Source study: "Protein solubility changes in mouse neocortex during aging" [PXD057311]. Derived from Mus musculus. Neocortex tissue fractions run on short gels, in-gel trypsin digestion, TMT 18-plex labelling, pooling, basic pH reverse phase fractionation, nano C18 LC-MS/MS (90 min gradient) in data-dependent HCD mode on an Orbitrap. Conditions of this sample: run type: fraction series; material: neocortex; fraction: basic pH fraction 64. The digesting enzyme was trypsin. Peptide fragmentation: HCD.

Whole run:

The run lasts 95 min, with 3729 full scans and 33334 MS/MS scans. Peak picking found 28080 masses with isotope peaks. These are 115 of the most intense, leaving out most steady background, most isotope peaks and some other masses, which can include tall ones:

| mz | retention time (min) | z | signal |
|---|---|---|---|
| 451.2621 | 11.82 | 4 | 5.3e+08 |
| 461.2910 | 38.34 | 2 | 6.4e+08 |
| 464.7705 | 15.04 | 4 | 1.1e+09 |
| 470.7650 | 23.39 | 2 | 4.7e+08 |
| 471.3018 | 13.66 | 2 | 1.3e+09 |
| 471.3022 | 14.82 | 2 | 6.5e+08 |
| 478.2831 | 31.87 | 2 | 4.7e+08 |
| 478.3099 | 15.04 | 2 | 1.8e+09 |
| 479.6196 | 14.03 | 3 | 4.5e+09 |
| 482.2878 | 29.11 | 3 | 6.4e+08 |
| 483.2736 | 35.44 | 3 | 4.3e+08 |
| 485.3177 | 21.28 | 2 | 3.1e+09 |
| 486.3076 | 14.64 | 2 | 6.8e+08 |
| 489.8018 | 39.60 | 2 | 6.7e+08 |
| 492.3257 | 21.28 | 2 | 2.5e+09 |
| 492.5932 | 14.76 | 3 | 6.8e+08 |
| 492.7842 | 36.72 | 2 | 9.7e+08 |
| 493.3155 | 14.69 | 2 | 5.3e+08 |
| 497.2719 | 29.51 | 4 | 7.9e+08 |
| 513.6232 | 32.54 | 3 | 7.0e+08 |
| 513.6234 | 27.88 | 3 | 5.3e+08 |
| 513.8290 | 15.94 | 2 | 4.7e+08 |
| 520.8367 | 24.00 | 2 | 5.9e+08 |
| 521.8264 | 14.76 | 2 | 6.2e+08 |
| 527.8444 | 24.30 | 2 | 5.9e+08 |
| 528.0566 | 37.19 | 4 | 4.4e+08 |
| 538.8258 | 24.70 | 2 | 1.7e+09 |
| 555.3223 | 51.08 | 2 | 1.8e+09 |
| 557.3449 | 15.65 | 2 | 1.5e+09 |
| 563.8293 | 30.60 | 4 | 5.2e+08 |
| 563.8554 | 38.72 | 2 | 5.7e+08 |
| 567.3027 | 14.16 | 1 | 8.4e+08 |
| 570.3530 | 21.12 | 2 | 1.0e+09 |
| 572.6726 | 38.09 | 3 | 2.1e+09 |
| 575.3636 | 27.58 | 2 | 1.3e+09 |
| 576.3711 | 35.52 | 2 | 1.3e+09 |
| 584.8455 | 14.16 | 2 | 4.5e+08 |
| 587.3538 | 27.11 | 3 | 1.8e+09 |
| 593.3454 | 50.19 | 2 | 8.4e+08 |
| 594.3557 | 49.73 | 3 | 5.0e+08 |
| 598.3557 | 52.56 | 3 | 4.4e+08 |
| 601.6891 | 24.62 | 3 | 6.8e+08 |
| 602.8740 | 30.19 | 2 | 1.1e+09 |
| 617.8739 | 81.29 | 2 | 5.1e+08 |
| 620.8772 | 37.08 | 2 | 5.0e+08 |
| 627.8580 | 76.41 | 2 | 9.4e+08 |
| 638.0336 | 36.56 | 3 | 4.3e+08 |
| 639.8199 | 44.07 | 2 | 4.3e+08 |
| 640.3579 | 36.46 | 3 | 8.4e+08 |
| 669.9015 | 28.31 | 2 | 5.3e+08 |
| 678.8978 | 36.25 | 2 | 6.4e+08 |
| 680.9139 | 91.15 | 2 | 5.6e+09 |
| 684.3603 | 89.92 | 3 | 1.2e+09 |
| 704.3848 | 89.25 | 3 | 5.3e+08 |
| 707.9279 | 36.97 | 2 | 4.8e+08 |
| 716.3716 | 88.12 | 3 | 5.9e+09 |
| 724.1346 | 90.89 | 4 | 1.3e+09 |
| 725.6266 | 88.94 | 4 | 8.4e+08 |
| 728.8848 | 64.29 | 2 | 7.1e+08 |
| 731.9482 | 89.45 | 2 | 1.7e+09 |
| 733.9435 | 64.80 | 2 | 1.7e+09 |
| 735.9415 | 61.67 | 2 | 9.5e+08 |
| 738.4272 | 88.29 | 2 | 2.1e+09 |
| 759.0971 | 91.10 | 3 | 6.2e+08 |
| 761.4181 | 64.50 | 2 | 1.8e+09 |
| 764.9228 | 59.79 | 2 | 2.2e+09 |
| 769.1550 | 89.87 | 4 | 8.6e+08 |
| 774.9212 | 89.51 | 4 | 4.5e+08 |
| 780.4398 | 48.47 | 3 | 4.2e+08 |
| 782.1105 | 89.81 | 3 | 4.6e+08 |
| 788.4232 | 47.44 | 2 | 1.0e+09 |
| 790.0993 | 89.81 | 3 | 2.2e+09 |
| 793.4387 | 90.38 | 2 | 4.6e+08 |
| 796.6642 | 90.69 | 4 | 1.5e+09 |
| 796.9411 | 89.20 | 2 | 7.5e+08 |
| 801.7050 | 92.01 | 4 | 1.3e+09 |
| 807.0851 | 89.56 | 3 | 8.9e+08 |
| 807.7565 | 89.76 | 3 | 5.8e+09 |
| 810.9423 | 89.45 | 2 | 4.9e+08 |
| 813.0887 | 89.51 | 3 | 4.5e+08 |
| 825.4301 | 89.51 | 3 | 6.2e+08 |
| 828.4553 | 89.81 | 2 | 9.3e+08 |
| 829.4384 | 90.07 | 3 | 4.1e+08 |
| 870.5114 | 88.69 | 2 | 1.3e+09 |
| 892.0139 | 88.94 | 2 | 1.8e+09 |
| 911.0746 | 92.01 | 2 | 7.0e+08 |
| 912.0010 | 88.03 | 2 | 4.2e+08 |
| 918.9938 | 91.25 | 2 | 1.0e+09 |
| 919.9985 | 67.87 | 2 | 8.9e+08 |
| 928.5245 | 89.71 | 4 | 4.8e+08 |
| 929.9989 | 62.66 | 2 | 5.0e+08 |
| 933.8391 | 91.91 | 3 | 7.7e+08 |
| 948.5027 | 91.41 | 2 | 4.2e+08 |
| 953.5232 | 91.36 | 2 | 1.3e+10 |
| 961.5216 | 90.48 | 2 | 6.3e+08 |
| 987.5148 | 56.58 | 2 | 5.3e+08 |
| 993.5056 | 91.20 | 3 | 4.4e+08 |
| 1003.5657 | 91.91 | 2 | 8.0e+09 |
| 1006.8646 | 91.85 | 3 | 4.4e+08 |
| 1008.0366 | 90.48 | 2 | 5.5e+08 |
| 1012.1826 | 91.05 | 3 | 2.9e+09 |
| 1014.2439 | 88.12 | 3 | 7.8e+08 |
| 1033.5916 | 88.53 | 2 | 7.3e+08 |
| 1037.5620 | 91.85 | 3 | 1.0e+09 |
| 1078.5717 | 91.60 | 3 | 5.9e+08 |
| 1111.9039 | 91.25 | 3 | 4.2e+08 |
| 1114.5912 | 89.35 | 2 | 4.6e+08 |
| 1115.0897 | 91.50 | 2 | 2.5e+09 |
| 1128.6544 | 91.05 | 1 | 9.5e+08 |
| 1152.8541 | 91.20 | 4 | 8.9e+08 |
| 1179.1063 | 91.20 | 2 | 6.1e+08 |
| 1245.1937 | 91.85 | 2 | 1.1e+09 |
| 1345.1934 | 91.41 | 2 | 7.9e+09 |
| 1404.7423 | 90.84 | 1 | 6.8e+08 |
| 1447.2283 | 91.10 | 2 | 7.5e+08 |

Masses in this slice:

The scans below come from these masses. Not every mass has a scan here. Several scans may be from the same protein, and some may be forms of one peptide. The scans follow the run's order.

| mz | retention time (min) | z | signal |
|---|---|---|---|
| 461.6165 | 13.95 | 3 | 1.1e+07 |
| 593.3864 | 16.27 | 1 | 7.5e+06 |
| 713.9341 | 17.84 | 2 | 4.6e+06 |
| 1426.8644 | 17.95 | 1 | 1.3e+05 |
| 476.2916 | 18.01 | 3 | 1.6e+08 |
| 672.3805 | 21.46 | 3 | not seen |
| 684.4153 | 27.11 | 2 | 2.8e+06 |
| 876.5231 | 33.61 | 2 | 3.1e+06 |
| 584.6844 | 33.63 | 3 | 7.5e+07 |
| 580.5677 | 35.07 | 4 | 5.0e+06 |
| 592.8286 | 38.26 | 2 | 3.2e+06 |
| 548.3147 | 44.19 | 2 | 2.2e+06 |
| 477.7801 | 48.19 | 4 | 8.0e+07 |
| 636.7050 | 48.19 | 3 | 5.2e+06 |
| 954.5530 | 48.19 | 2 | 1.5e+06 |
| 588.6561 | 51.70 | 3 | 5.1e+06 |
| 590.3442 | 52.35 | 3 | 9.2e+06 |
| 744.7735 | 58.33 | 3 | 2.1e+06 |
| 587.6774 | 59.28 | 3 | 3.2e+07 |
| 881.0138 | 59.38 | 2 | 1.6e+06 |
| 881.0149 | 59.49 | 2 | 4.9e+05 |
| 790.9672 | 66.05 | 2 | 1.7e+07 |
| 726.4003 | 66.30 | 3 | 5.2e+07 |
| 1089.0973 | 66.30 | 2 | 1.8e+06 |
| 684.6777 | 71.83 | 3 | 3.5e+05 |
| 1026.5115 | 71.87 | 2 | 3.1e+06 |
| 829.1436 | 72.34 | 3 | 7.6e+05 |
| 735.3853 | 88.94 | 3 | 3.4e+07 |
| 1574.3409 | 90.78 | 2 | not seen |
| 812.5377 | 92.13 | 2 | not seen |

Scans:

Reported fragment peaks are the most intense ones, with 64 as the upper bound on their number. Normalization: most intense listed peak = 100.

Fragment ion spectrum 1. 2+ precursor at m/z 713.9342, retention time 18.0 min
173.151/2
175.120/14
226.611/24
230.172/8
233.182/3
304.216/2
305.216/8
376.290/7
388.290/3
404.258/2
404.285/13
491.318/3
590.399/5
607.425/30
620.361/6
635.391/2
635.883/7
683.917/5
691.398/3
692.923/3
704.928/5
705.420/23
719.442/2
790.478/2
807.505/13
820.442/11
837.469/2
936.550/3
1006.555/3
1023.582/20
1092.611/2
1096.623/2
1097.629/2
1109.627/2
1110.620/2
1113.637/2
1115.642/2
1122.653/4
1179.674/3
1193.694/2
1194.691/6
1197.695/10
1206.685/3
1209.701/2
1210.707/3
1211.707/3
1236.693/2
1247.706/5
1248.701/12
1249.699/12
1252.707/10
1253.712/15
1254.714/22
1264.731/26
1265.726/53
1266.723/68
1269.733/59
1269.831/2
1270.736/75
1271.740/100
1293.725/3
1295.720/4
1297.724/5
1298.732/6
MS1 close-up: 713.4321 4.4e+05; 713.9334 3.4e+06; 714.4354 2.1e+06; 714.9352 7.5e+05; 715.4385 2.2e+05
Assignments: y1 +R at 175.120 | y2 +K[TMTpro] at 607.425 | y4 +AE at 807.505 | y4^2 at 404.258 | y5 +E at 936.550 | y6 +S at 1023.582 | b1 +[TMTpro]-V at 404.285 | b2 +S at 491.318 | b3 +E at 620.361 | b4 +A at 691.398 | b5 +E at 820.442 | y2-NH3 at 590.399 | y3-NH3 at 719.442 | y4-NH3 at 790.478 | y6-NH3 at 1006.555 | a1 at 376.290 | p-H2O^2 at 704.928 | p-NH3^2 at 705.420 | cleaved tag at 305.216
Proposed sequence: [TMTpro]-VSEAEK[TMTpro]R [firm]
Source protein: Sorting nexin-4 (Snx4, Q91YJ2) (or a close relative)

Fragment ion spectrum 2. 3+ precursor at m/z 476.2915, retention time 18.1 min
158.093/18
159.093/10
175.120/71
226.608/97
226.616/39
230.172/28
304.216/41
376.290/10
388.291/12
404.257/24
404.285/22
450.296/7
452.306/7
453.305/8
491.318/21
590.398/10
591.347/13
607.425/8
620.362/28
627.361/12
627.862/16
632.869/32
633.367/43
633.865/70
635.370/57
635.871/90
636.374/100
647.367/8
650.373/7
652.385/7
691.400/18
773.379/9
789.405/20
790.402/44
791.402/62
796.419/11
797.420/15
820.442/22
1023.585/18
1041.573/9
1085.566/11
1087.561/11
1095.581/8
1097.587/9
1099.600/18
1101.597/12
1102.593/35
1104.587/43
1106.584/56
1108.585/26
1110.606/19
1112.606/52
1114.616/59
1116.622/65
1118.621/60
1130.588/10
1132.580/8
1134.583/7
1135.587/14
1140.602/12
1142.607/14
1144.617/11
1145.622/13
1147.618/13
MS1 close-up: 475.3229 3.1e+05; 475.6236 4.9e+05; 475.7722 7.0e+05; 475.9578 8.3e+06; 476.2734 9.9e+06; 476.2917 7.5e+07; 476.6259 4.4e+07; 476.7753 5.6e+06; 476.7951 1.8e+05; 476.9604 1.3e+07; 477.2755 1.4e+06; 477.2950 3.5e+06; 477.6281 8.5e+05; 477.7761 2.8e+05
Same neutral mass as scan 1, in a different charge state and at about the same time. Recurring here: scan 1's b2, b3, b4, b5, y1, y2, y4^2 and y6.
Assignments: y1 +R at 175.120 | y2 +K[TMTpro] at 607.425 | y2^2 at 304.216 | y4^2 +AE at 404.257 | y6 +SE at 1023.585 | b1 +[TMTpro]-V at 404.285 | b2 +S at 491.318 | b3 +E at 620.362 | b4 +A at 691.400 | b5 +E at 820.442 | y1-NH3 at 158.093 | y2-NH3 at 590.398 | a1 at 376.290
Proposed sequence: [TMTpro]-VSEAEK[TMTpro]R [firm]
Source protein: Sorting nexin-4 (Snx4, Q91YJ2) (or a close relative)

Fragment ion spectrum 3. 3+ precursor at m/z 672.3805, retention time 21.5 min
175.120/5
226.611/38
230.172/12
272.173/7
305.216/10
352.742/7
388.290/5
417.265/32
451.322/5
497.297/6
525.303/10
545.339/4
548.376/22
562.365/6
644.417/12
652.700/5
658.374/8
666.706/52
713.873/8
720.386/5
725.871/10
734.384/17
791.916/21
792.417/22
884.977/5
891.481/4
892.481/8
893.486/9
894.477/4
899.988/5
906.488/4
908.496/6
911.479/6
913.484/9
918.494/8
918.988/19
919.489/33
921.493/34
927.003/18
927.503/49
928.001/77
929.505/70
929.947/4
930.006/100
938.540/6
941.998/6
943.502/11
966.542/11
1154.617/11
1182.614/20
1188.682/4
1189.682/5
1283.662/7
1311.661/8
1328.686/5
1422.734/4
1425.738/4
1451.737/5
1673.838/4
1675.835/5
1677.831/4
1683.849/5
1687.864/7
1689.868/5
Assignments: y1 +K[TMTpro] at 451.322 | y2 +P at 548.376 | y3^2 +R at 352.742 | y4^2 +E at 417.265 | y6^2 +SE at 525.303 | b2 +[TMTpro]-TR at 562.365 | b5 +FQE at 966.542 | b7 +SE at 1182.614 | b8 +E at 1311.661 | b9^2 +R at 734.384 | b2-NH3 at 545.339 | b9-NH3^2 at 725.871 | a5 at 938.540 | a7 at 1154.617 | a8 at 1283.662 | p-NH3^3 at 666.706 | cleaved tag at 305.216
Proposed sequence: [TMTpro]-TRFQESEERPK[TMTpro] [firm]
Source protein: Heat shock 70 kDa protein 4 (Hspa4, Q61316)

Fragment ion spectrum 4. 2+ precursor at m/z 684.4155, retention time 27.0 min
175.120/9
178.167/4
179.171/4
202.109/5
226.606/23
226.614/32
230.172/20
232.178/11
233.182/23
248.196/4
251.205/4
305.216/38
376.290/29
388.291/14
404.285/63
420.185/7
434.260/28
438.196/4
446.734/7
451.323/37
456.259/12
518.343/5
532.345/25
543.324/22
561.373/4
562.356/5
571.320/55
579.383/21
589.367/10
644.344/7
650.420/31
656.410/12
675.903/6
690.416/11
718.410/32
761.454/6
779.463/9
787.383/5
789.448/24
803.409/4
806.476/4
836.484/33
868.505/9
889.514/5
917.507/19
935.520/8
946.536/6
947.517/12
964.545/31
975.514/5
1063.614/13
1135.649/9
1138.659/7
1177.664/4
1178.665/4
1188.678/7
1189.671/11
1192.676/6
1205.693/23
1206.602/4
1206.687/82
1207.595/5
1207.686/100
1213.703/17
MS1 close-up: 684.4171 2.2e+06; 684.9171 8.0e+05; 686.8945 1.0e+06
Assignments: y1 +K[TMTpro] at 451.323 | y2 +Q at 579.383 | y3 +A at 650.420 | y4 +E at 779.463 | y5 +G at 836.484 | y6 +Q at 964.545 | b1 +[TMTpro]-V at 404.285 | b2 +Q at 532.345 | b3 +G at 589.367 | b4 +E at 718.410 | b5 +A at 789.448 | b6 +Q at 917.507 | y2-NH3 at 562.356 | y4-H2O at 761.454 | y6-H2O at 946.536 | y6-NH3 at 947.517 | a1 at 376.290 | a3 at 561.373 | a4 at 690.416 | a6 at 889.514 | p-NH3^2 at 675.903 | cleaved tag at 305.216
Proposed sequence: [TMTpro]-VQGEAQK[TMTpro] [firm]
Source protein: IQ motif and SEC7 domain-containing protein 2 (Iqsec2, Q5DU25) (or a close relative)

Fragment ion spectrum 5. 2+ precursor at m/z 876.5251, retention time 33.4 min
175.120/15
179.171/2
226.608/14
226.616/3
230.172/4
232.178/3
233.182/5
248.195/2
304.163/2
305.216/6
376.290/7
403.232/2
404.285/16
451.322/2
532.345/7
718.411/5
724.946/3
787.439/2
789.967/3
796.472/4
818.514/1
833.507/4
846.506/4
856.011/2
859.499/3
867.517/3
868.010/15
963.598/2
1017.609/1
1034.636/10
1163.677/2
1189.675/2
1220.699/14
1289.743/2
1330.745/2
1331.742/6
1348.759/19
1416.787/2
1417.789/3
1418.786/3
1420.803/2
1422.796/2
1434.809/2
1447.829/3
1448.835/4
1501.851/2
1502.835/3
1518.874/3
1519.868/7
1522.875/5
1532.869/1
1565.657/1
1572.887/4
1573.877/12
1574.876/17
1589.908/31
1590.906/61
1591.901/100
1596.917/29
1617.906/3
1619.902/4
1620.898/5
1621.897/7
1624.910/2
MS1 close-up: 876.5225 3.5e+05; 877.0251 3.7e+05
Against scan 4, this peptide measures about 384.22 Da heavier. Shared peaks include scan 4's b1, b2 and b4. Shifted by that mass: that scan's y2 to 963.598 (y5 here), y3 to 1034.636 (y6 here), y4 to 1163.677 (y7 here), y5 to 1220.699 (y8 here), y6 to 1348.759 (y9 here).
Assignments: y1 +R at 175.120 | y2 +E at 304.163 | y3 +V at 403.232 | y5 +QK[TMTpro] at 963.598 | y6 +A at 1034.636 | y7 +E at 1163.677 | y8 +G at 1220.699 | y9 +Q at 1348.759 | b1 +[TMTpro]-V at 404.285 | b2 +Q at 532.345 | b4 +GE at 718.411 | b8^2 at 724.946 | y4-NH3 at 818.514 | y6-NH3 at 1017.609 | y9-H2O at 1330.745 | y9-NH3 at 1331.742 | a1 at 376.290 | p-H2O^2 at 867.517 | p-NH3^2 at 868.010 | cleaved tag at 305.216
Proposed sequence: [TMTpro]-VQGEAQK[TMTpro]VER [firm]
Source protein: IQ motif and SEC7 domain-containing protein 2 (Iqsec2, Q5DU25) (or a close relative)

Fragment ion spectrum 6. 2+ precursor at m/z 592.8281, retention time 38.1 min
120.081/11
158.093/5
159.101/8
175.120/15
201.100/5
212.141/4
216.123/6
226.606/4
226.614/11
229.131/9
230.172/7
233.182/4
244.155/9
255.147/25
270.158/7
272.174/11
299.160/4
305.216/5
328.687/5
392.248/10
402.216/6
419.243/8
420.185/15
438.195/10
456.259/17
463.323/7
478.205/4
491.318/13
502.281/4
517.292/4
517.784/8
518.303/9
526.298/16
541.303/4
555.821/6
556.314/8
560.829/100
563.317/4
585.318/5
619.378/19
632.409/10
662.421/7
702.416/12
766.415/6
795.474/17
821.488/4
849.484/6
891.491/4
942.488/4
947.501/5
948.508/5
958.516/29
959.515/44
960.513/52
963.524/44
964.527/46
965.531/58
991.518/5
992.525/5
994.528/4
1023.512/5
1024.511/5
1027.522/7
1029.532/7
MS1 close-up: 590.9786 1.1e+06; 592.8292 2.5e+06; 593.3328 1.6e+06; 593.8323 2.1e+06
Assignments: y1 +R at 175.120 | y2 +P at 272.174 | y3 +F at 419.243 | b1 +[TMTpro]-S at 392.248 | b2 +V at 491.318 | b3 +Q at 619.378 | b4 +M[Oxidation] at 766.415 | y1-NH3 at 158.093 | y2-NH3 at 255.147 | y3-NH3 at 402.216 | y4-CH4SO at 502.281 | b4-CH4SO at 702.416 | b5-CH4SO at 849.484 | b6-H2O at 992.525 | a2 at 463.323 | p-CH4SO^2 at 560.829 | immonium F at 120.081 | cleaved tag at 305.216
Proposed sequence: [TMTpro]-SVQM[Oxidation]FPR [firm]
Source protein: Beta-hexosaminidase subunit beta (Hexb, P20060)

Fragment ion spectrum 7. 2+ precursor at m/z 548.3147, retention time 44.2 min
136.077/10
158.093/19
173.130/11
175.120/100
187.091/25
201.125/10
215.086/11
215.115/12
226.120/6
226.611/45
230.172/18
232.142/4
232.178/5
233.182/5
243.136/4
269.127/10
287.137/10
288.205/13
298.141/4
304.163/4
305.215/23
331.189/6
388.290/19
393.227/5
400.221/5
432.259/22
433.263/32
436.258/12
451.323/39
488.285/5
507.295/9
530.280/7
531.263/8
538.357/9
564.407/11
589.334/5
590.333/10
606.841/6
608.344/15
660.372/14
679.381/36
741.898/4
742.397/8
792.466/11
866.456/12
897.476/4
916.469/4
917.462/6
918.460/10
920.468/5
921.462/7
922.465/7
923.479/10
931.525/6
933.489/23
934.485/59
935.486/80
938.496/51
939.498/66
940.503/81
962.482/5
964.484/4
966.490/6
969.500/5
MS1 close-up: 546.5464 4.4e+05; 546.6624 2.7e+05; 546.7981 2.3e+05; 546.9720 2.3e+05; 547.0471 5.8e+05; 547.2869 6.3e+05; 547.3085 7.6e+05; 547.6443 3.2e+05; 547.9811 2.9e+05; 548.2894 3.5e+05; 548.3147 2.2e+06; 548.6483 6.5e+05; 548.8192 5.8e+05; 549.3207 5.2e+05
Assignments: y1 +R at 175.120 | y2 +E at 304.163 | y4 +AL at 488.285 | y5 +T at 589.334 | y6 +A at 660.372 | b1 +[TMTpro]-M at 436.258 | b2 +A at 507.295 | b3 +T at 608.344 | b4 +A at 679.381 | b5 +L at 792.466 | y1-NH3 at 158.093 | y2-NH3 at 287.137 | y3-NH3 at 400.221 | b3-H2O at 590.333 | cleaved tag at 305.215
Proposed sequence: [TMTpro]-MATALER [firm]
Source protein: Transient receptor potential cation channel subfamily M member 3 (Trpm3, J9SQF3)

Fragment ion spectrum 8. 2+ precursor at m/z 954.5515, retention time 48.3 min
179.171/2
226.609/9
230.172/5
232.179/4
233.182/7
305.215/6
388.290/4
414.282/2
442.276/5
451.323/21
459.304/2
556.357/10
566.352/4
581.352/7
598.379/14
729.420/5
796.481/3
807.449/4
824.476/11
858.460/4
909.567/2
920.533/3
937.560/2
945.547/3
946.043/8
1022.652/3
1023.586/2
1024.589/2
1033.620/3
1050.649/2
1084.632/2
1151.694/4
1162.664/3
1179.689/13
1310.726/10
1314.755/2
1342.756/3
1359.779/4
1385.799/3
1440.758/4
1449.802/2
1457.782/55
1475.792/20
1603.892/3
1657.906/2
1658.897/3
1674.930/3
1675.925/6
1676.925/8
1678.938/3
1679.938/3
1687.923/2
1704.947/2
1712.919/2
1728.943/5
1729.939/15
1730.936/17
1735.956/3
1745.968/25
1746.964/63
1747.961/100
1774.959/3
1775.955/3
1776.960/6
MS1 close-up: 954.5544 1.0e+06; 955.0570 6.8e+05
Assignments: y1 +K[TMTpro] at 451.323 | y2 +D at 566.352 | y3 +Y at 729.420 | y4 +E at 858.460 | y6 +LI at 1084.632 | y8 +PE at 1310.726 | b1 +[TMTpro]-H at 442.276 | b2 +R at 598.379 | b4 +PE at 824.476 | b5 +L at 937.560 | b6 +I at 1050.649 | b7 +E at 1179.689 | b8 +Y at 1342.756 | b9 +D at 1457.782 | y9-NH3 at 1449.802 | b2-NH3 at 581.352 | b4-NH3 at 807.449 | b5-NH3 at 920.533 | b6-NH3 at 1033.620 | b7-NH3 at 1162.664 | b9-NH3 at 1440.758 | a1 at 414.282 | a4 at 796.481 | a5 at 909.567 | a6 at 1022.652 | a7 at 1151.694 | a8 at 1314.755 | p-H2O^2 at 945.547 | p-NH3^2 at 946.043 | cleaved tag at 305.215
Proposed sequence: [TMTpro]-HRPELIEYDK[TMTpro] [firm]
Source protein: Alpha-actinin-4 (Actn4, P57780)

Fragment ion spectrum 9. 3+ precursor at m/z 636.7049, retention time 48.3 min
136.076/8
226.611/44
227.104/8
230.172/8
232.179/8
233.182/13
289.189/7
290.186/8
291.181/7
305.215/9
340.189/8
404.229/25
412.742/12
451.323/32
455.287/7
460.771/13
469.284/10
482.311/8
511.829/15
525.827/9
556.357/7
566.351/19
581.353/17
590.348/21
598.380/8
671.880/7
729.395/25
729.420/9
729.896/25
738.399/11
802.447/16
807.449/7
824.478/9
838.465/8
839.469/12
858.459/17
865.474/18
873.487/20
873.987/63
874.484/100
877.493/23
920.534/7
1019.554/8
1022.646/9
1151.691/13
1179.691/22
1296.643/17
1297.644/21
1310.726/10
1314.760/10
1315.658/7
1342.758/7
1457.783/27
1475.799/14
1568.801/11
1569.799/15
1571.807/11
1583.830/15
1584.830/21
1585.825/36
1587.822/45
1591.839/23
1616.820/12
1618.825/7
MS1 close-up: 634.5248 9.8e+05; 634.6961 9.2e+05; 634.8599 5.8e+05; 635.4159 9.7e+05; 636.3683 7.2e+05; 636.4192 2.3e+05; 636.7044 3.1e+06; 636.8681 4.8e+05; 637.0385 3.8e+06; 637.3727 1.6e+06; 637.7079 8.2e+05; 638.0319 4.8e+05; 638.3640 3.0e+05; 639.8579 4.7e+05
Same neutral mass as scan 8, at another charge and at about the same time. Recurring here: scan 8's b7, b8, b9, y1, y2, y3, y4 and y8.
Assignments: y1 +K[TMTpro] at 451.323 | y2 +D at 566.351 | y3 +Y at 729.420 | y4 +E at 858.459 | y8 at 1310.726 | b2 +[TMTpro]-HR at 598.380 | b4 +PE at 824.478 | b4^2 at 412.742 | b5^2 +L at 469.284 | b6^2 +I at 525.827 | b7 +E at 1179.691 | b7^2 at 590.348 | b8 +Y at 1342.758 | b8^2 at 671.880 | b9 +D at 1457.783 | b9^2 at 729.395 | b2-NH3 at 581.353 | b2-NH3^2 at 291.181 | b4-NH3 at 807.449 | b4-NH3^2 at 404.229 | b5-NH3 at 920.534 | b5-NH3^2 at 460.771 | a7 at 1151.691 | a8 at 1314.760 | PEL internal at 340.189 | immonium Y at 136.076 | cleaved tag at 305.215 | b9^2 isotope at 729.896
Proposed sequence: [TMTpro]-HRPELIEYDK[TMTpro] [firm]
Source protein: Alpha-actinin-4 (Actn4, P57780)

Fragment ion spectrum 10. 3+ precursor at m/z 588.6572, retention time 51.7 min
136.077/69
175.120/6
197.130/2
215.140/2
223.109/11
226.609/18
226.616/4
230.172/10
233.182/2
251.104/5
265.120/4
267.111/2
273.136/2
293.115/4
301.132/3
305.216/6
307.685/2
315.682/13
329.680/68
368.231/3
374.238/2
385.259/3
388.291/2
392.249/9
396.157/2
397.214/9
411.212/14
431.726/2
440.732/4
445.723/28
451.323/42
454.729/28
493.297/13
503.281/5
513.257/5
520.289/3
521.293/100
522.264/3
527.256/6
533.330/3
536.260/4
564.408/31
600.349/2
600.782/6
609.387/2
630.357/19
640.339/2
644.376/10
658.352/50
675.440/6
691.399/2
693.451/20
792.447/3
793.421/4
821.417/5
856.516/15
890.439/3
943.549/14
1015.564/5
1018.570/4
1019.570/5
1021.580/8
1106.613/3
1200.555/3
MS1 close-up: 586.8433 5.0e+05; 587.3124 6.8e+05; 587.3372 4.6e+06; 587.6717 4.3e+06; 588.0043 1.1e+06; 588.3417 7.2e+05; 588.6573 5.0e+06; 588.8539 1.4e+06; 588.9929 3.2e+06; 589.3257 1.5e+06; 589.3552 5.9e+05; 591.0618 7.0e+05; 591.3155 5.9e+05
Assignments: y1 +K[TMTpro] at 451.323 | y2 +L at 564.408 | y3 +E at 693.451 | y4 +Y at 856.516 | y5 +S at 943.549 | y6 +Y at 1106.613 | b1 +[TMTpro]-S at 392.249 | b2 +E at 521.293 | b3 +H at 658.352 | b3^2 at 329.680 | b4 +Y at 821.417 | b4^2 at 411.212 | b5^2 +S at 454.729 | b6^2 +Y at 536.260 | b7 +E at 1200.555 | b7^2 at 600.782 | y3-H2O at 675.440 | b2-H2O at 503.281 | b3-H2O at 640.339 | b5-H2O at 890.439 | b5-H2O^2 at 445.723 | b6-H2O^2 at 527.256 | a2 at 493.297 | a3 at 630.357 | a4 at 793.421 | YS-CO internal at 223.109 | YS internal at 251.104 | YE-CO internal at 265.120 | EH internal at 267.111 | HY-CO internal at 273.136 | YE internal at 293.115 | HY internal at 301.132 | immonium Y at 136.077 | cleaved tag at 305.216
Proposed sequence: [TMTpro]-SEHYSYELK[TMTpro] [firm]
Source protein: Beta-hexosaminidase subunit beta (Hexb, P20060)

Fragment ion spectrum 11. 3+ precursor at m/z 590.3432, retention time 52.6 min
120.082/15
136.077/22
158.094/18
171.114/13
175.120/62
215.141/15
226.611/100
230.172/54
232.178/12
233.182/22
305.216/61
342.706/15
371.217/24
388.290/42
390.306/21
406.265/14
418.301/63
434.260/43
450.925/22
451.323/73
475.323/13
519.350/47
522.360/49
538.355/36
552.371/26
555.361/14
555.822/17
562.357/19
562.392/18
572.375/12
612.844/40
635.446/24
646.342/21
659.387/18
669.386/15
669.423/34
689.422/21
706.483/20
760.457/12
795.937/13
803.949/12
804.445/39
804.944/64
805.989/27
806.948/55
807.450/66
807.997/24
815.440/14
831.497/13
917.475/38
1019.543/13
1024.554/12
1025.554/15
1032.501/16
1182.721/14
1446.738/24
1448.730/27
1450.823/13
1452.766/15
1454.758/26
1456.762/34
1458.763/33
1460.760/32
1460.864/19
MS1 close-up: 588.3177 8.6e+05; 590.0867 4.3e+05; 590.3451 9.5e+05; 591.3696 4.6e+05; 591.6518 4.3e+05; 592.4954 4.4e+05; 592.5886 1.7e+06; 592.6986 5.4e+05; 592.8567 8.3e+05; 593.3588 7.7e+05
Assignments: y1 +R at 175.120 | y6 at 659.387 | y8 +EE at 917.475 | y9 +D at 1032.501 | b4^2 at 555.822 | b5^2 +N at 612.844 | b6^2 +I at 669.386 | y1-NH3 at 158.094 | cleaved tag at 305.216
Proposed sequence: [TMTpro]-K[TMTpro]DEENILSGR [good]
Source protein: GPALPP motifs-containing protein 1 (Gpalpp1, Q69ZC8)

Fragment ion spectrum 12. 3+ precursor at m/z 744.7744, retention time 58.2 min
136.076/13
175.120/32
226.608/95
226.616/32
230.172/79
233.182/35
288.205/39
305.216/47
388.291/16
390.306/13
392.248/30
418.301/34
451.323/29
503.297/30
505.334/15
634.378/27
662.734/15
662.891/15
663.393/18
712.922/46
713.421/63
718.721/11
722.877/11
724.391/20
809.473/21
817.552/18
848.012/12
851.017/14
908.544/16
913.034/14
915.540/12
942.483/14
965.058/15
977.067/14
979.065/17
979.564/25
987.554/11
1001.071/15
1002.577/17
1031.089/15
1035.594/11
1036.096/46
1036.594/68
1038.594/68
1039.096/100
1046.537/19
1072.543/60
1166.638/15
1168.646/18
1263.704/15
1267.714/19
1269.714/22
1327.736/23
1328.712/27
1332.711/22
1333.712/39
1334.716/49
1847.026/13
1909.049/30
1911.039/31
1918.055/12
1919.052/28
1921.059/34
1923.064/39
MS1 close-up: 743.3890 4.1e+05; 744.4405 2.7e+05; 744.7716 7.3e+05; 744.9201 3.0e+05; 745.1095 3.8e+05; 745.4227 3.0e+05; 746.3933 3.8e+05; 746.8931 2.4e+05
Assignments: y4 at 809.473 | y5 +V at 908.544 | y7 +EE at 1166.638 | b1 +[TMTpro]-S at 392.248 | b2 +I at 505.334 | b3 +E at 634.378 | b6^2 +K[TMTpro]EE at 662.891 | cleaved tag at 305.216 | b6^2 isotope at 663.393
Proposed sequence: [TMTpro]-SIEK[TMTpro]EEVK[TMTpro]EQT [good]
Source protein: Interferon-induced protein with tetratricopeptide repeats 3 (Ifit3, Q64345)

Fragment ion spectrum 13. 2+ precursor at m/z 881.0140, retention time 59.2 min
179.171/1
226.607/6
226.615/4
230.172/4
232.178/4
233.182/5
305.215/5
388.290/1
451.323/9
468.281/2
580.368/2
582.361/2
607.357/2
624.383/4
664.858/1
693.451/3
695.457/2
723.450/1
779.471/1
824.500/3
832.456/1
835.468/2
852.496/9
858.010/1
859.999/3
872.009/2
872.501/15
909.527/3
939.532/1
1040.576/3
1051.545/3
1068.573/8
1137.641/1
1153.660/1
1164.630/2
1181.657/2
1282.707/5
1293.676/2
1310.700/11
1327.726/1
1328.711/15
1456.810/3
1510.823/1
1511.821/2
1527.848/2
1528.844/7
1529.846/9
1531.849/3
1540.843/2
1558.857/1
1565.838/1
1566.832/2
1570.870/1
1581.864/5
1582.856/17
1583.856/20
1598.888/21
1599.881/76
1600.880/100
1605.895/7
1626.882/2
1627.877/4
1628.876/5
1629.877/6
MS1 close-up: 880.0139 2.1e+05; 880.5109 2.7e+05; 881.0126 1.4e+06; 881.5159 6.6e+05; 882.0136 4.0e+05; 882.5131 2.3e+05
Assignments: y1 +K[TMTpro] at 451.323 | y2 +E at 580.368 | y3 +L at 693.451 | y5 +SE at 909.527 | y7 +VE at 1137.641 | b1 +[TMTpro]-Y at 468.281 | b2 +R at 624.383 | b3 +V at 723.450 | b4 +E at 852.496 | b5 +S at 939.532 | b6 +E at 1068.573 | b7 +L at 1181.657 | b8 +E at 1310.700 | b2-NH3 at 607.357 | b4-NH3 at 835.468 | b6-NH3 at 1051.545 | b7-NH3 at 1164.630 | b8-NH3 at 1293.676 | a3 at 695.457 | a4 at 824.500 | a6 at 1040.576 | a7 at 1153.660 | a8 at 1282.707 | p-H2O^2 at 872.009 | p-NH3^2 at 872.501 | cleaved tag at 305.215
Proposed sequence: [TMTpro]-YRVESELEK[TMTpro] [firm]
Source protein: IQ motif and SEC7 domain-containing protein 2 (Iqsec2, Q5DU25)

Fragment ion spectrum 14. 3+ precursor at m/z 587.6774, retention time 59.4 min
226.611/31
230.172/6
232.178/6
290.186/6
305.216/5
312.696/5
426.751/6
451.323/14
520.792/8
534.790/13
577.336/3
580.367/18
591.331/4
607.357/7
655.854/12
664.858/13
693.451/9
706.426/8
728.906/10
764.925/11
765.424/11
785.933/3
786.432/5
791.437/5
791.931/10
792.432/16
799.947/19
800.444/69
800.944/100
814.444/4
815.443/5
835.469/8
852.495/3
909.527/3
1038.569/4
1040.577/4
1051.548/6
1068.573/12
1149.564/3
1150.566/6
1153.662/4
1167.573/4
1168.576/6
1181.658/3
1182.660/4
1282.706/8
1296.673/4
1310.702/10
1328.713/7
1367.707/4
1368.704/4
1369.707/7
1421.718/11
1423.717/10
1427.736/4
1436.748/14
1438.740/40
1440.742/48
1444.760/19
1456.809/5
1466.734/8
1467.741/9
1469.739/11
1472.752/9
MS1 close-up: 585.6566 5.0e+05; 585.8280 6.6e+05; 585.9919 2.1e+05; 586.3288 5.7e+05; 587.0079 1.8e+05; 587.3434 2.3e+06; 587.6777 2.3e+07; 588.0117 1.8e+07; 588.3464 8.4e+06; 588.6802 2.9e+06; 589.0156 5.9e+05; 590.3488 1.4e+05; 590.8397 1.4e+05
The same neutral mass as scan 13, at another charge and at about the same time. Recurring here: scan 13's b4, b6, b7, b8, y1, y2, y3 and y5.
Assignments: y1 +K[TMTpro] at 451.323 | y2 +E at 580.367 | y3 +L at 693.451 | y5 +SE at 909.527 | y6 +E at 1038.569 | b2^2 +[TMTpro]-YR at 312.696 | b4 +VE at 852.495 | b4^2 at 426.751 | b6 +SE at 1068.573 | b6^2 at 534.790 | b7 +L at 1181.658 | b7^2 at 591.331 | b8 +E at 1310.702 | b8^2 at 655.854 | b2-NH3 at 607.357 | b3-NH3 at 706.426 | b4-NH3 at 835.469 | b6-NH3 at 1051.548 | a6 at 1040.577 | a7 at 1153.662 | a8 at 1282.706 | cleaved tag at 305.216 | b7 isotope at 1182.660
Proposed sequence: [TMTpro]-YRVESELEK[TMTpro] [firm]
Source protein: IQ motif and SEC7 domain-containing protein 2 (Iqsec2, Q5DU25)

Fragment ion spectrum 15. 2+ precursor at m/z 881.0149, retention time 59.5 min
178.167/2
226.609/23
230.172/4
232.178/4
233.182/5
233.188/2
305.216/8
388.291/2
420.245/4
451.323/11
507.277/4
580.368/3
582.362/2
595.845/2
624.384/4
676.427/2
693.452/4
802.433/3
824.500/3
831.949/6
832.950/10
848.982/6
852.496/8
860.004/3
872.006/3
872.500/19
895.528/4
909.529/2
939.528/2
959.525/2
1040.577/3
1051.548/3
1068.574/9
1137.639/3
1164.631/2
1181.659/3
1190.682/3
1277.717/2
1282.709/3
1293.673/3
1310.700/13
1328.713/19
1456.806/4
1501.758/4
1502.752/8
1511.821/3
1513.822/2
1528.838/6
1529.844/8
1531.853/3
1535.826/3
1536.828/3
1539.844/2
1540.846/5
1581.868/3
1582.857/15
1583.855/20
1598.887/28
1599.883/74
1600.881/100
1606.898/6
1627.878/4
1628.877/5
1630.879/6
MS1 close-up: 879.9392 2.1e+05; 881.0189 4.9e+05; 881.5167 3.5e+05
Same precursor as scan 13 and at about the same time. Recurring here: that scan's b6, b7, b8, y1, y2, y3, y5 and y7.
Assignments: y1 +K[TMTpro] at 451.323 | y2 +E at 580.368 | y3 +L at 693.452 | y5 +SE at 909.529 | y7 +VE at 1137.639 | b2 +[TMTpro]-YR at 624.384 | b4 +VE at 852.496 | b5 +S at 939.528 | b6 +E at 1068.574 | b7 +L at 1181.659 | b8 +E at 1310.700 | y3-NH3 at 676.427 | b6-NH3 at 1051.548 | b7-NH3 at 1164.631 | b8-NH3 at 1293.673 | a4 at 824.500 | a6 at 1040.577 | a8 at 1282.709 | p-H2O^2 at 872.006 | p-NH3^2 at 872.500 | cleaved tag at 305.216
Proposed sequence: [TMTpro]-YRVESELEK[TMTpro] [firm]
Source protein: IQ motif and SEC7 domain-containing protein 2 (Iqsec2, Q5DU25)

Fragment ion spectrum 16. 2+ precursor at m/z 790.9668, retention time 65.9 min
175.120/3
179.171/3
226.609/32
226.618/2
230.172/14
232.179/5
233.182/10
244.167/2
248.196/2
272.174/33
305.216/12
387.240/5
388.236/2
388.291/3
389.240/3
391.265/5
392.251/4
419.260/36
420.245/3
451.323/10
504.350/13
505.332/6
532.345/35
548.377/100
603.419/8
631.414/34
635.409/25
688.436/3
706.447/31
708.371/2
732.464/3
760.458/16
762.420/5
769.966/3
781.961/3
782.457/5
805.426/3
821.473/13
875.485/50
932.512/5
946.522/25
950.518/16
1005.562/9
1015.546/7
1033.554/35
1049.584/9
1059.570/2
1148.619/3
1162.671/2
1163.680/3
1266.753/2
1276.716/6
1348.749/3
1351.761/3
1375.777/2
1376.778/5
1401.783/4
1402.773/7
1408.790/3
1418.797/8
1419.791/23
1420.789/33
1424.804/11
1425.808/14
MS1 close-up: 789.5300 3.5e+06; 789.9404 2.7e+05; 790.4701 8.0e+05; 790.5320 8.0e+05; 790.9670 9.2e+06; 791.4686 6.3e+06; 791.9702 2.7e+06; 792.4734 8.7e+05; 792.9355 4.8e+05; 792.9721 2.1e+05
Assignments: y1 +K[TMTpro] at 451.323 | y2 +P at 548.377 | y3 +S at 635.409 | y4 +A at 706.447 | y5 +D at 821.473 | y6 +E at 950.518 | y7 +V at 1049.584 | y8 +L at 1162.671 | b1 +[TMTpro]-N at 419.260 | b2 +L at 532.345 | b3 +V at 631.414 | b4 +E at 760.458 | b5 +D at 875.485 | b6 +A at 946.522 | b7 +S at 1033.554 | y4-H2O at 688.436 | y6-H2O at 932.512 | b7-H2O at 1015.546 | a1 at 391.265 | a2 at 504.350 | a3 at 603.419 | a4 at 732.464 | a7 at 1005.562 | p-H2O^2 at 781.961 | p-NH3^2 at 782.457 | cleaved tag at 305.216
Proposed sequence: [TMTpro]-NLVEDASPK[TMTpro] [firm]
Source protein: A-kinase anchor protein SPHKAP (Sphkap, Q6NSW3)

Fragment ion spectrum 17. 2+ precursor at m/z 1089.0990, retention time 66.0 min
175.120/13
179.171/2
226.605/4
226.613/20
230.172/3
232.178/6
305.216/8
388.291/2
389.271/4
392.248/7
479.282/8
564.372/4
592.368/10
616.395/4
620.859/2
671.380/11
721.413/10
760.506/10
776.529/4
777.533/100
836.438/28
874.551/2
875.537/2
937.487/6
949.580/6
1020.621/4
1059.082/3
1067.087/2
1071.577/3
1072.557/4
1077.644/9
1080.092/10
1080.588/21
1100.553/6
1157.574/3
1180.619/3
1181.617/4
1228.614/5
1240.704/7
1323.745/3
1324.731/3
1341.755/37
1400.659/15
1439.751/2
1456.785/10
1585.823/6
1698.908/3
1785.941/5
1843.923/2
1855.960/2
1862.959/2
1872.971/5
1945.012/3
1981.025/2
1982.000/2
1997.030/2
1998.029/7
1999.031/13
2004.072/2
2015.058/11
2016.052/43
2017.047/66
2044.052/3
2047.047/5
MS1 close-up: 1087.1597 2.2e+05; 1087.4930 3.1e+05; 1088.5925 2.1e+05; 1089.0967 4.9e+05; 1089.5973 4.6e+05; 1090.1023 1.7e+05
Assignments: y1 +R at 175.120 | y4 +GLK[TMTpro] at 777.533 | y6 +GD at 949.580 | y7 +A at 1020.621 | y8 +G at 1077.644 | y9 +Y at 1240.704 | y9^2 at 620.859 | y10 +T at 1341.755 | y10^2 at 671.380 | y11 +D at 1456.785 | y12 +E at 1585.823 | y13 +L at 1698.908 | y14 +S at 1785.941 | b1 +[TMTpro]-S at 392.248 | b2 +S at 479.282 | b3 +L at 592.368 | b4 +E at 721.413 | b5 +D at 836.438 | b6 +T at 937.487 | b7 +Y at 1100.553 | b8 +G at 1157.574 | b9 +A at 1228.614 | b11 +GD at 1400.659 | y4-NH3 at 760.506 | y5-H2O at 874.551 | y5-NH3 at 875.537 | y10-H2O at 1323.745 | y10-NH3 at 1324.731 | y11-NH3 at 1439.751 | a3 at 564.372 | a7 at 1072.557 | p-H2O^2 at 1080.092 | p-NH3^2 at 1080.588 | cleaved tag at 305.216
Proposed sequence: [TMTpro]-SSLEDTYGAGDGLK[TMTpro]R [firm]
Source protein: IQ motif and SEC7 domain-containing protein 2 (Iqsec2, Q5DU25)

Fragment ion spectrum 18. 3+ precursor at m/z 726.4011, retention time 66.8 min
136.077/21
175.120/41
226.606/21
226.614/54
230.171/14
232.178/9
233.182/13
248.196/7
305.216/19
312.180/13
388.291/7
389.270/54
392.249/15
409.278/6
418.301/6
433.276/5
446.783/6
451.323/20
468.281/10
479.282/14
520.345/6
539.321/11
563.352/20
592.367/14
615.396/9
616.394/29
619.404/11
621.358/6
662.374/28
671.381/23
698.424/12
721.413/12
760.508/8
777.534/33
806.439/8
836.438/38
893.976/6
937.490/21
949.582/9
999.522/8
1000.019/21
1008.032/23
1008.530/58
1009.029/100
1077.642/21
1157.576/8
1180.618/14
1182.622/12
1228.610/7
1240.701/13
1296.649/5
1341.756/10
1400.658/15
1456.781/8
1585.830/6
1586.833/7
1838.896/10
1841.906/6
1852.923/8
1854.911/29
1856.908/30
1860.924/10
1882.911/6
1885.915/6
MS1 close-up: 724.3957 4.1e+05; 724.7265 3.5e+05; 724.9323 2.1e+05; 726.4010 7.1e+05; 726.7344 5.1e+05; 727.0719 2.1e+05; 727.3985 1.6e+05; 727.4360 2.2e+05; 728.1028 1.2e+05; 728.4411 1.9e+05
Same neutral mass as scan 17, at another charge. Shared peaks include that scan's y4, y6, y8, y9, y10, y10^2, y11 and y12.
Assignments: y1 +R at 175.120 | y4 +GLK[TMTpro] at 777.534 | y4^2 at 389.270 | y5^2 +D at 446.783 | y6 +G at 949.582 | y8 +GA at 1077.642 | y8^2 at 539.321 | y9 +Y at 1240.701 | y10 +T at 1341.756 | y10^2 at 671.381 | y11 +D at 1456.781 | y12 +E at 1585.830 | b1 +[TMTpro]-S at 392.249 | b2 +S at 479.282 | b3 +L at 592.367 | b4 +E at 721.413 | b5 +D at 836.438 | b6 +T at 937.490 | b8 +YG at 1157.576 | b9 +A at 1228.610 | b11 +GD at 1400.658 | y4-NH3 at 760.508 | y10-H2O^2 at 662.374 | immonium Y at 136.077 | cleaved tag at 305.216 | y12 isotope at 1586.833
Proposed sequence: [TMTpro]-SSLEDTYGAGDGLK[TMTpro]R [firm]
Source protein: IQ motif and SEC7 domain-containing protein 2 (Iqsec2, Q5DU25)

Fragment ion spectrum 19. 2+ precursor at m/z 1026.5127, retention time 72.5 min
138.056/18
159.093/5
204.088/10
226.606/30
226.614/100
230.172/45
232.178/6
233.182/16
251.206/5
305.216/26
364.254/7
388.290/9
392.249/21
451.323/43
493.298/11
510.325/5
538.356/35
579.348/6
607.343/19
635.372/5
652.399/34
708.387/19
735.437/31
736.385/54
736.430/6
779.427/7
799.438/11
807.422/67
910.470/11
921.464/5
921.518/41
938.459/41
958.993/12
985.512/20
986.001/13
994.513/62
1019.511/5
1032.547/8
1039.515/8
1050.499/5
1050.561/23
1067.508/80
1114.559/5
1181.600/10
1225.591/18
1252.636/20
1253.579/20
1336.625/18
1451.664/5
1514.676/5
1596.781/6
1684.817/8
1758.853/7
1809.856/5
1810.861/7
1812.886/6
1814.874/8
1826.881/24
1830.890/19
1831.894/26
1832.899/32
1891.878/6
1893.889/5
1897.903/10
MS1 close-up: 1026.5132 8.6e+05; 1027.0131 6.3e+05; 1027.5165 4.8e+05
Assignments: y1 +K[TMTpro] at 451.323 | y2 +S at 538.356 | y3 +N at 652.399 | y4 +M[Oxidation] at 799.438 | y5 +W at 985.512 | y6 +E at 1114.559 | b1 +[TMTpro]-S at 392.249 | b2 +T at 493.298 | b3 +N at 607.343 | b4 +E at 736.385 | b5 +A at 807.422 | b6 +M at 938.459 | b7 +E at 1067.508 | b8 +W at 1253.579 | b10 +M[Oxidation]N at 1514.676 | y3-NH3 at 635.372 | y4-CH4SO at 735.437 | y5-CH4SO at 921.518 | y6-CH4SO at 1050.561 | y7-CH4SO at 1181.600 | y8-CH4SO at 1252.636 | y11-CH4SO at 1596.781 | b9-CH4SO at 1336.625 | a1 at 364.254 | a3 at 579.348 | a4 at 708.387 | a5 at 779.427 | a6 at 910.470 | a7 at 1039.515 | a8 at 1225.591 | p-CH4SO^2 at 994.513 | immonium W at 159.093 | cleaved tag at 305.216
Proposed sequence: [TMTpro]-STNEAMEWM[Oxidation]NSK[TMTpro] [firm]
Source protein: Heat shock 70 kDa protein 4 (Hspa4, Q61316)

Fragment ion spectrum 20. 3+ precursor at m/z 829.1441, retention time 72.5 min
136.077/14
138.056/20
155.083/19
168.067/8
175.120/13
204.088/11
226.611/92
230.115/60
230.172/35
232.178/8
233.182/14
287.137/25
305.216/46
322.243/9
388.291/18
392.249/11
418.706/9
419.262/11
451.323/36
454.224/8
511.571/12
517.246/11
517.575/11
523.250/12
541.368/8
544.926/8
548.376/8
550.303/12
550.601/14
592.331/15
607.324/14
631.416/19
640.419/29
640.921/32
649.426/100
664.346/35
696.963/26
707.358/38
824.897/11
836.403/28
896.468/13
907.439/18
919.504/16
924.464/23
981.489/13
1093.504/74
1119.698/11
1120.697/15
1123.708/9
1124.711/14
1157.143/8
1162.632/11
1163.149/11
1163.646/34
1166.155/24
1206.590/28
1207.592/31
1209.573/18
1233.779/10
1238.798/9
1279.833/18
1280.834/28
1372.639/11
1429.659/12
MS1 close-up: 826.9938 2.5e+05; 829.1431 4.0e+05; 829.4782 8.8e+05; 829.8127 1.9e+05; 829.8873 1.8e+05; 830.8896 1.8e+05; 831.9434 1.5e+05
Assignments: y1 +K[TMTpro] at 451.323 | y3 +PT at 649.426 | y4^2 +K[TMTpro] at 541.368 | y6 +PT at 1279.833 | y6^2 at 640.419 | y7^2 +L at 696.963 | b1 +[TMTpro]-S at 392.249 | b3 +AE at 592.331 | b4 +D at 707.358 | b5 +E at 836.403 | b6 +A at 907.439 | b8 +AD at 1093.504 | b9 +L at 1206.590 | y3-H2O at 631.416 | cleaved tag at 305.216 | y6^2 isotope at 640.921 | b9 isotope at 1207.592
Proposed sequence: [TMTpro]-SAEDEAADLPTK[TMTpro]PTK[TMTpro] [firm]
Source protein: PEST proteolytic signal-containing nuclear protein (Pcnp, Q6P8I4)

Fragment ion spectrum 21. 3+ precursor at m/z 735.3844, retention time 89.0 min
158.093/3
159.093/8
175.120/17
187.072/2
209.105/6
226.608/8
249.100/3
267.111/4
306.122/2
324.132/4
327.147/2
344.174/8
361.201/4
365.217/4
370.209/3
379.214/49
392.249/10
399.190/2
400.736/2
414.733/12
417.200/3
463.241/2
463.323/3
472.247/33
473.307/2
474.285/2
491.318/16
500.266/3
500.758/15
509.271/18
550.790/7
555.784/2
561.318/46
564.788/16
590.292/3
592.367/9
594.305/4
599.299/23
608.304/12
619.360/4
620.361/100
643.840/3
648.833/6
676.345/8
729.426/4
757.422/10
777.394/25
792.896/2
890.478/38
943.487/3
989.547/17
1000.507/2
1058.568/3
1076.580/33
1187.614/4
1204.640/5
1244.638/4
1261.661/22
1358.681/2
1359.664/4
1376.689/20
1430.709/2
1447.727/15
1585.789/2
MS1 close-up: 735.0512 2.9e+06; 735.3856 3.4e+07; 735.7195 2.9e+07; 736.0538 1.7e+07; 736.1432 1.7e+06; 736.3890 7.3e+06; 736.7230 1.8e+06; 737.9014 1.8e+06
Assignments: y1 +R at 175.120 | y2 +W at 361.201 | y3 +L at 474.285 | y4 +S at 561.318 | y5 +D at 676.345 | y6 +T at 777.394 | y7 +L at 890.478 | y8 +V at 989.547 | y9 +S at 1076.580 | y10 +Q at 1204.640 | y11 +G at 1261.661 | y12 +D at 1376.689 | y13 +A at 1447.727 | y14^2 +H at 792.896 | b1 +[TMTpro]-S at 392.249 | b2 +V at 491.318 | b3 +E at 620.361 | b4 +H at 757.422 | b4^2 at 379.214 | b5^2 +A at 414.733 | b6 +D at 943.487 | b6^2 at 472.247 | b7 +G at 1000.507 | b7^2 at 500.758 | b8^2 +Q at 564.788 | b9^2 +S at 608.304 | y1-NH3 at 158.093 | y2-NH3 at 344.174 | y9-H2O at 1058.568 | y10-NH3 at 1187.614 | y10-NH3^2 at 594.305 | y11-NH3 at 1244.638 | y12-H2O at 1358.681 | y12-NH3 at 1359.664 | y13-NH3 at 1430.709 | b2-H2O at 473.307 | b4-H2O^2 at 370.209 | b6-H2O^2 at 463.241 | b8-H2O^2 at 555.784 | b9-H2O^2 at 599.299 | b10-H2O^2 at 648.833 | a2 at 463.323 | a3 at 592.367 | a4 at 729.426 | AD internal at 187.072 | HA internal at 209.105 | EH-H2O internal at 249.100 | EH internal at 267.111 | HAD internal at 324.132 | LTDS internal at 417.200 | immonium W at 159.093
Proposed sequence: [TMTpro]-SVEHADGQSVLTDSLWR [firm]
Source protein: Sorting nexin-4 (Snx4, Q91YJ2)

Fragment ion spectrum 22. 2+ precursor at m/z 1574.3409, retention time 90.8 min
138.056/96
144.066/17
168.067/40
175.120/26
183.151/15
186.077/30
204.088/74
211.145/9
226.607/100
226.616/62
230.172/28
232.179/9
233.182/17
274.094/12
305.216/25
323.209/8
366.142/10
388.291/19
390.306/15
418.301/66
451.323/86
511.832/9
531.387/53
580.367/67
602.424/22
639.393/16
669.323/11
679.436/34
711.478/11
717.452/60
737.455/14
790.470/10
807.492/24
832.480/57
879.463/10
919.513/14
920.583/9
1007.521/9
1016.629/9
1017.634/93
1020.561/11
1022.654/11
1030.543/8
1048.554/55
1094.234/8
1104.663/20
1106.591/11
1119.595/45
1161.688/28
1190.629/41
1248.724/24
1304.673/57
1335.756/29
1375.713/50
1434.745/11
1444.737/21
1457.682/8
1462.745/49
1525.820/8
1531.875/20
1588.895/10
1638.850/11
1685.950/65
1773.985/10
Assignments: y1 +K[TMTpro] at 451.323 | y2 +E at 580.367 | y3 +V at 679.436 | y4 +Q at 807.492 | y5 +L at 920.583 | y6 +P at 1017.634 | y7 +S at 1104.663 | y8 +G at 1161.688 | y9 +S at 1248.724 | y10 +S at 1335.756 | y12 +PV at 1531.875 | y13 +G at 1588.895 | y14 +P at 1685.950 | b1 +[TMTpro]-I at 418.301 | b2 +I at 531.387 | b3 +A at 602.424 | b4 +D at 717.452 | b5 +D at 832.480 | b6 +S at 919.513 | b7 +E at 1048.554 | b8 +A at 1119.595 | b9 +A at 1190.629 | b10 +N at 1304.673 | b11 +A at 1375.713 | b12 +S at 1462.745 | y4-NH3 at 790.470 | y20-NH3^2 at 1106.591 | b7-H2O at 1030.543 | b12-H2O at 1444.737 | a1 at 390.306 | a7 at 1020.561 | a12 at 1434.745 | PL-CO internal at 183.151 | PL internal at 211.145 | cleaved tag at 305.216
Proposed sequence: [TMTpro]-IIADDSEAANASPGPVSSGSPLQVEK[TMTpro] [firm]
Source protein: A-kinase anchor protein SPHKAP (Sphkap, Q6NSW3)

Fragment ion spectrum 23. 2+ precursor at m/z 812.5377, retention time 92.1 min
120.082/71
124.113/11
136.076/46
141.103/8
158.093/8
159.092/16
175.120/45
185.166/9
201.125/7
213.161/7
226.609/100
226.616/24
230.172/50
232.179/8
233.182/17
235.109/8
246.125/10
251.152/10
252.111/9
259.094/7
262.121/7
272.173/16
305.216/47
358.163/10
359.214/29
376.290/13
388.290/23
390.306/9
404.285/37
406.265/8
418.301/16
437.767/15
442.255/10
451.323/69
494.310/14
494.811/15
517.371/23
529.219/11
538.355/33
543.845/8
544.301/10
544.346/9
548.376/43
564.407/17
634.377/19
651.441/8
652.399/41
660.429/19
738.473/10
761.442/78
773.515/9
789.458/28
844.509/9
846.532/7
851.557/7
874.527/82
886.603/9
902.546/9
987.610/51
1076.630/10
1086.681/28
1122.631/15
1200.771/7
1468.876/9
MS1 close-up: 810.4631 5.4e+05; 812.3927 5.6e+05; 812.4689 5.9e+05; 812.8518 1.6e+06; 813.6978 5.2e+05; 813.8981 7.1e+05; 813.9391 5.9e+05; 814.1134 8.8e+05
Assignments: y1 +K[TMTpro] at 451.323 | y2 +L at 564.407 | y3 +S at 651.441 | y4 +S at 738.473 | y5 +I at 851.557 | b1 +[TMTpro]-I at 418.301 | b3 +LE at 660.429 | b4 +I at 773.515 | b5 +I at 886.603 | a1 at 390.306 | cleaved tag at 305.216
Proposed sequence: [TMTpro]-ILEIISSLK[TMTpro] [good]
Source protein: Beta-hexosaminidase subunit beta (Hexb, P20060)

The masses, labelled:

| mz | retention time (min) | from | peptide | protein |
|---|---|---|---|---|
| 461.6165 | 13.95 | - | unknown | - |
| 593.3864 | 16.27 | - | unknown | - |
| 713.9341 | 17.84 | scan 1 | [TMTpro]-VSEAEK[TMTpro]R | Snx4 (or a close relative) |
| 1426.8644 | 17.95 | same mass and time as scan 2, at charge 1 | [TMTpro]-VSEAEK[TMTpro]R | Snx4 (or a close relative) |
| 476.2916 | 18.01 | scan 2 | [TMTpro]-VSEAEK[TMTpro]R | Snx4 (or a close relative) |
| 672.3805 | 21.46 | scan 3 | [TMTpro]-TRFQESEERPK[TMTpro] | Hspa4 |
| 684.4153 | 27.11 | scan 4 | [TMTpro]-VQGEAQK[TMTpro] | Iqsec2 (or a close relative) |
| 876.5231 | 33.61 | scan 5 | [TMTpro]-VQGEAQK[TMTpro]VER | Iqsec2 (or a close relative) |
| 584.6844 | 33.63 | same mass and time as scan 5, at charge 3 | [TMTpro]-VQGEAQK[TMTpro]VER | Iqsec2 (or a close relative) |
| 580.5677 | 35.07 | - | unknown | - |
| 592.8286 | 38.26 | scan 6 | [TMTpro]-SVQM[Oxidation]FPR | Hexb |
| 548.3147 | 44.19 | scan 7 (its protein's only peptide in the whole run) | [TMTpro]-MATALER | Trpm3 (rests on one peptide) |
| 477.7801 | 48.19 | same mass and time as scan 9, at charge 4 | [TMTpro]-HRPELIEYDK[TMTpro] | Actn4 |
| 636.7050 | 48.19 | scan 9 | [TMTpro]-HRPELIEYDK[TMTpro] | Actn4 |
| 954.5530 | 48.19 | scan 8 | [TMTpro]-HRPELIEYDK[TMTpro] | Actn4 |
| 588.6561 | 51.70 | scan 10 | [TMTpro]-SEHYSYELK[TMTpro] | Hexb |
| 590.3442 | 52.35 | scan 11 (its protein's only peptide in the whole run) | [TMTpro]-K[TMTpro]DEENILSGR | Gpalpp1 (rests on one peptide) |
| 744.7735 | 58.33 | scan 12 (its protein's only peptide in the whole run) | [TMTpro]-SIEK[TMTpro]EEVK[TMTpro]EQT | Ifit3 (rests on one peptide) |
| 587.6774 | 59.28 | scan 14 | [TMTpro]-YRVESELEK[TMTpro] | Iqsec2 |
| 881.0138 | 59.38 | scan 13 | [TMTpro]-YRVESELEK[TMTpro] | Iqsec2 |
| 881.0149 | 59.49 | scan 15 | [TMTpro]-YRVESELEK[TMTpro] | Iqsec2 |
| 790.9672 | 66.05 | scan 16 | [TMTpro]-NLVEDASPK[TMTpro] | Sphkap |
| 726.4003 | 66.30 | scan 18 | [TMTpro]-SSLEDTYGAGDGLK[TMTpro]R | Iqsec2 |
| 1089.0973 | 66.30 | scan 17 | [TMTpro]-SSLEDTYGAGDGLK[TMTpro]R | Iqsec2 |
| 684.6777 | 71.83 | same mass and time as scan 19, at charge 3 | [TMTpro]-STNEAMEWM[Oxidation]NSK[TMTpro] | Hspa4 |
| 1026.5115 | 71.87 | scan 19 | [TMTpro]-STNEAMEWM[Oxidation]NSK[TMTpro] | Hspa4 |
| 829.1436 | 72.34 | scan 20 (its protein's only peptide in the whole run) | [TMTpro]-SAEDEAADLPTK[TMTpro]PTK[TMTpro] | Pcnp (rests on one peptide) |
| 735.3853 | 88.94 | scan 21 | [TMTpro]-SVEHADGQSVLTDSLWR | Snx4 |
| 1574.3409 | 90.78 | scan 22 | [TMTpro]-IIADDSEAANASPGPVSSGSPLQVEK[TMTpro] | Sphkap |
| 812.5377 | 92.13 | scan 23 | [TMTpro]-ILEIISSLK[TMTpro] | Hexb |

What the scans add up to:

- Scans 1, 2 and 21: 2 peptides of Sorting nexin-4 (Snx4, Q91YJ2). These scans cover residues 62-68 and 89-105 of its 450 residues. 1 of the peptides could also come from a close relative.
- Scans 3 and 19: 2 peptides of Heat shock 70 kDa protein 4 (Hspa4, Q61316). These scans cover residues 688-698 and 738-749 of its 841 residues.
- Scans 4, 5, 13, 14, 15, 17 and 18: 4 peptides of IQ motif and SEC7 domain-containing protein 2 (Iqsec2, Q5DU25). These scans cover residues 836-845, 1079-1087 and 1113-1127 of its 1478 residues. 2 of the peptides could also come from a close relative.
- Scans 6, 10 and 23: 3 peptides of Beta-hexosaminidase subunit beta (Hexb, P20060). These scans cover residues 41-47, 370-378 and 405-413 of its 536 residues.
- Scans 16 and 22: 2 peptides of A-kinase anchor protein SPHKAP (Sphkap, Q6NSW3). These scans cover residues 768-776 and 1308-1333 of its 1687 residues.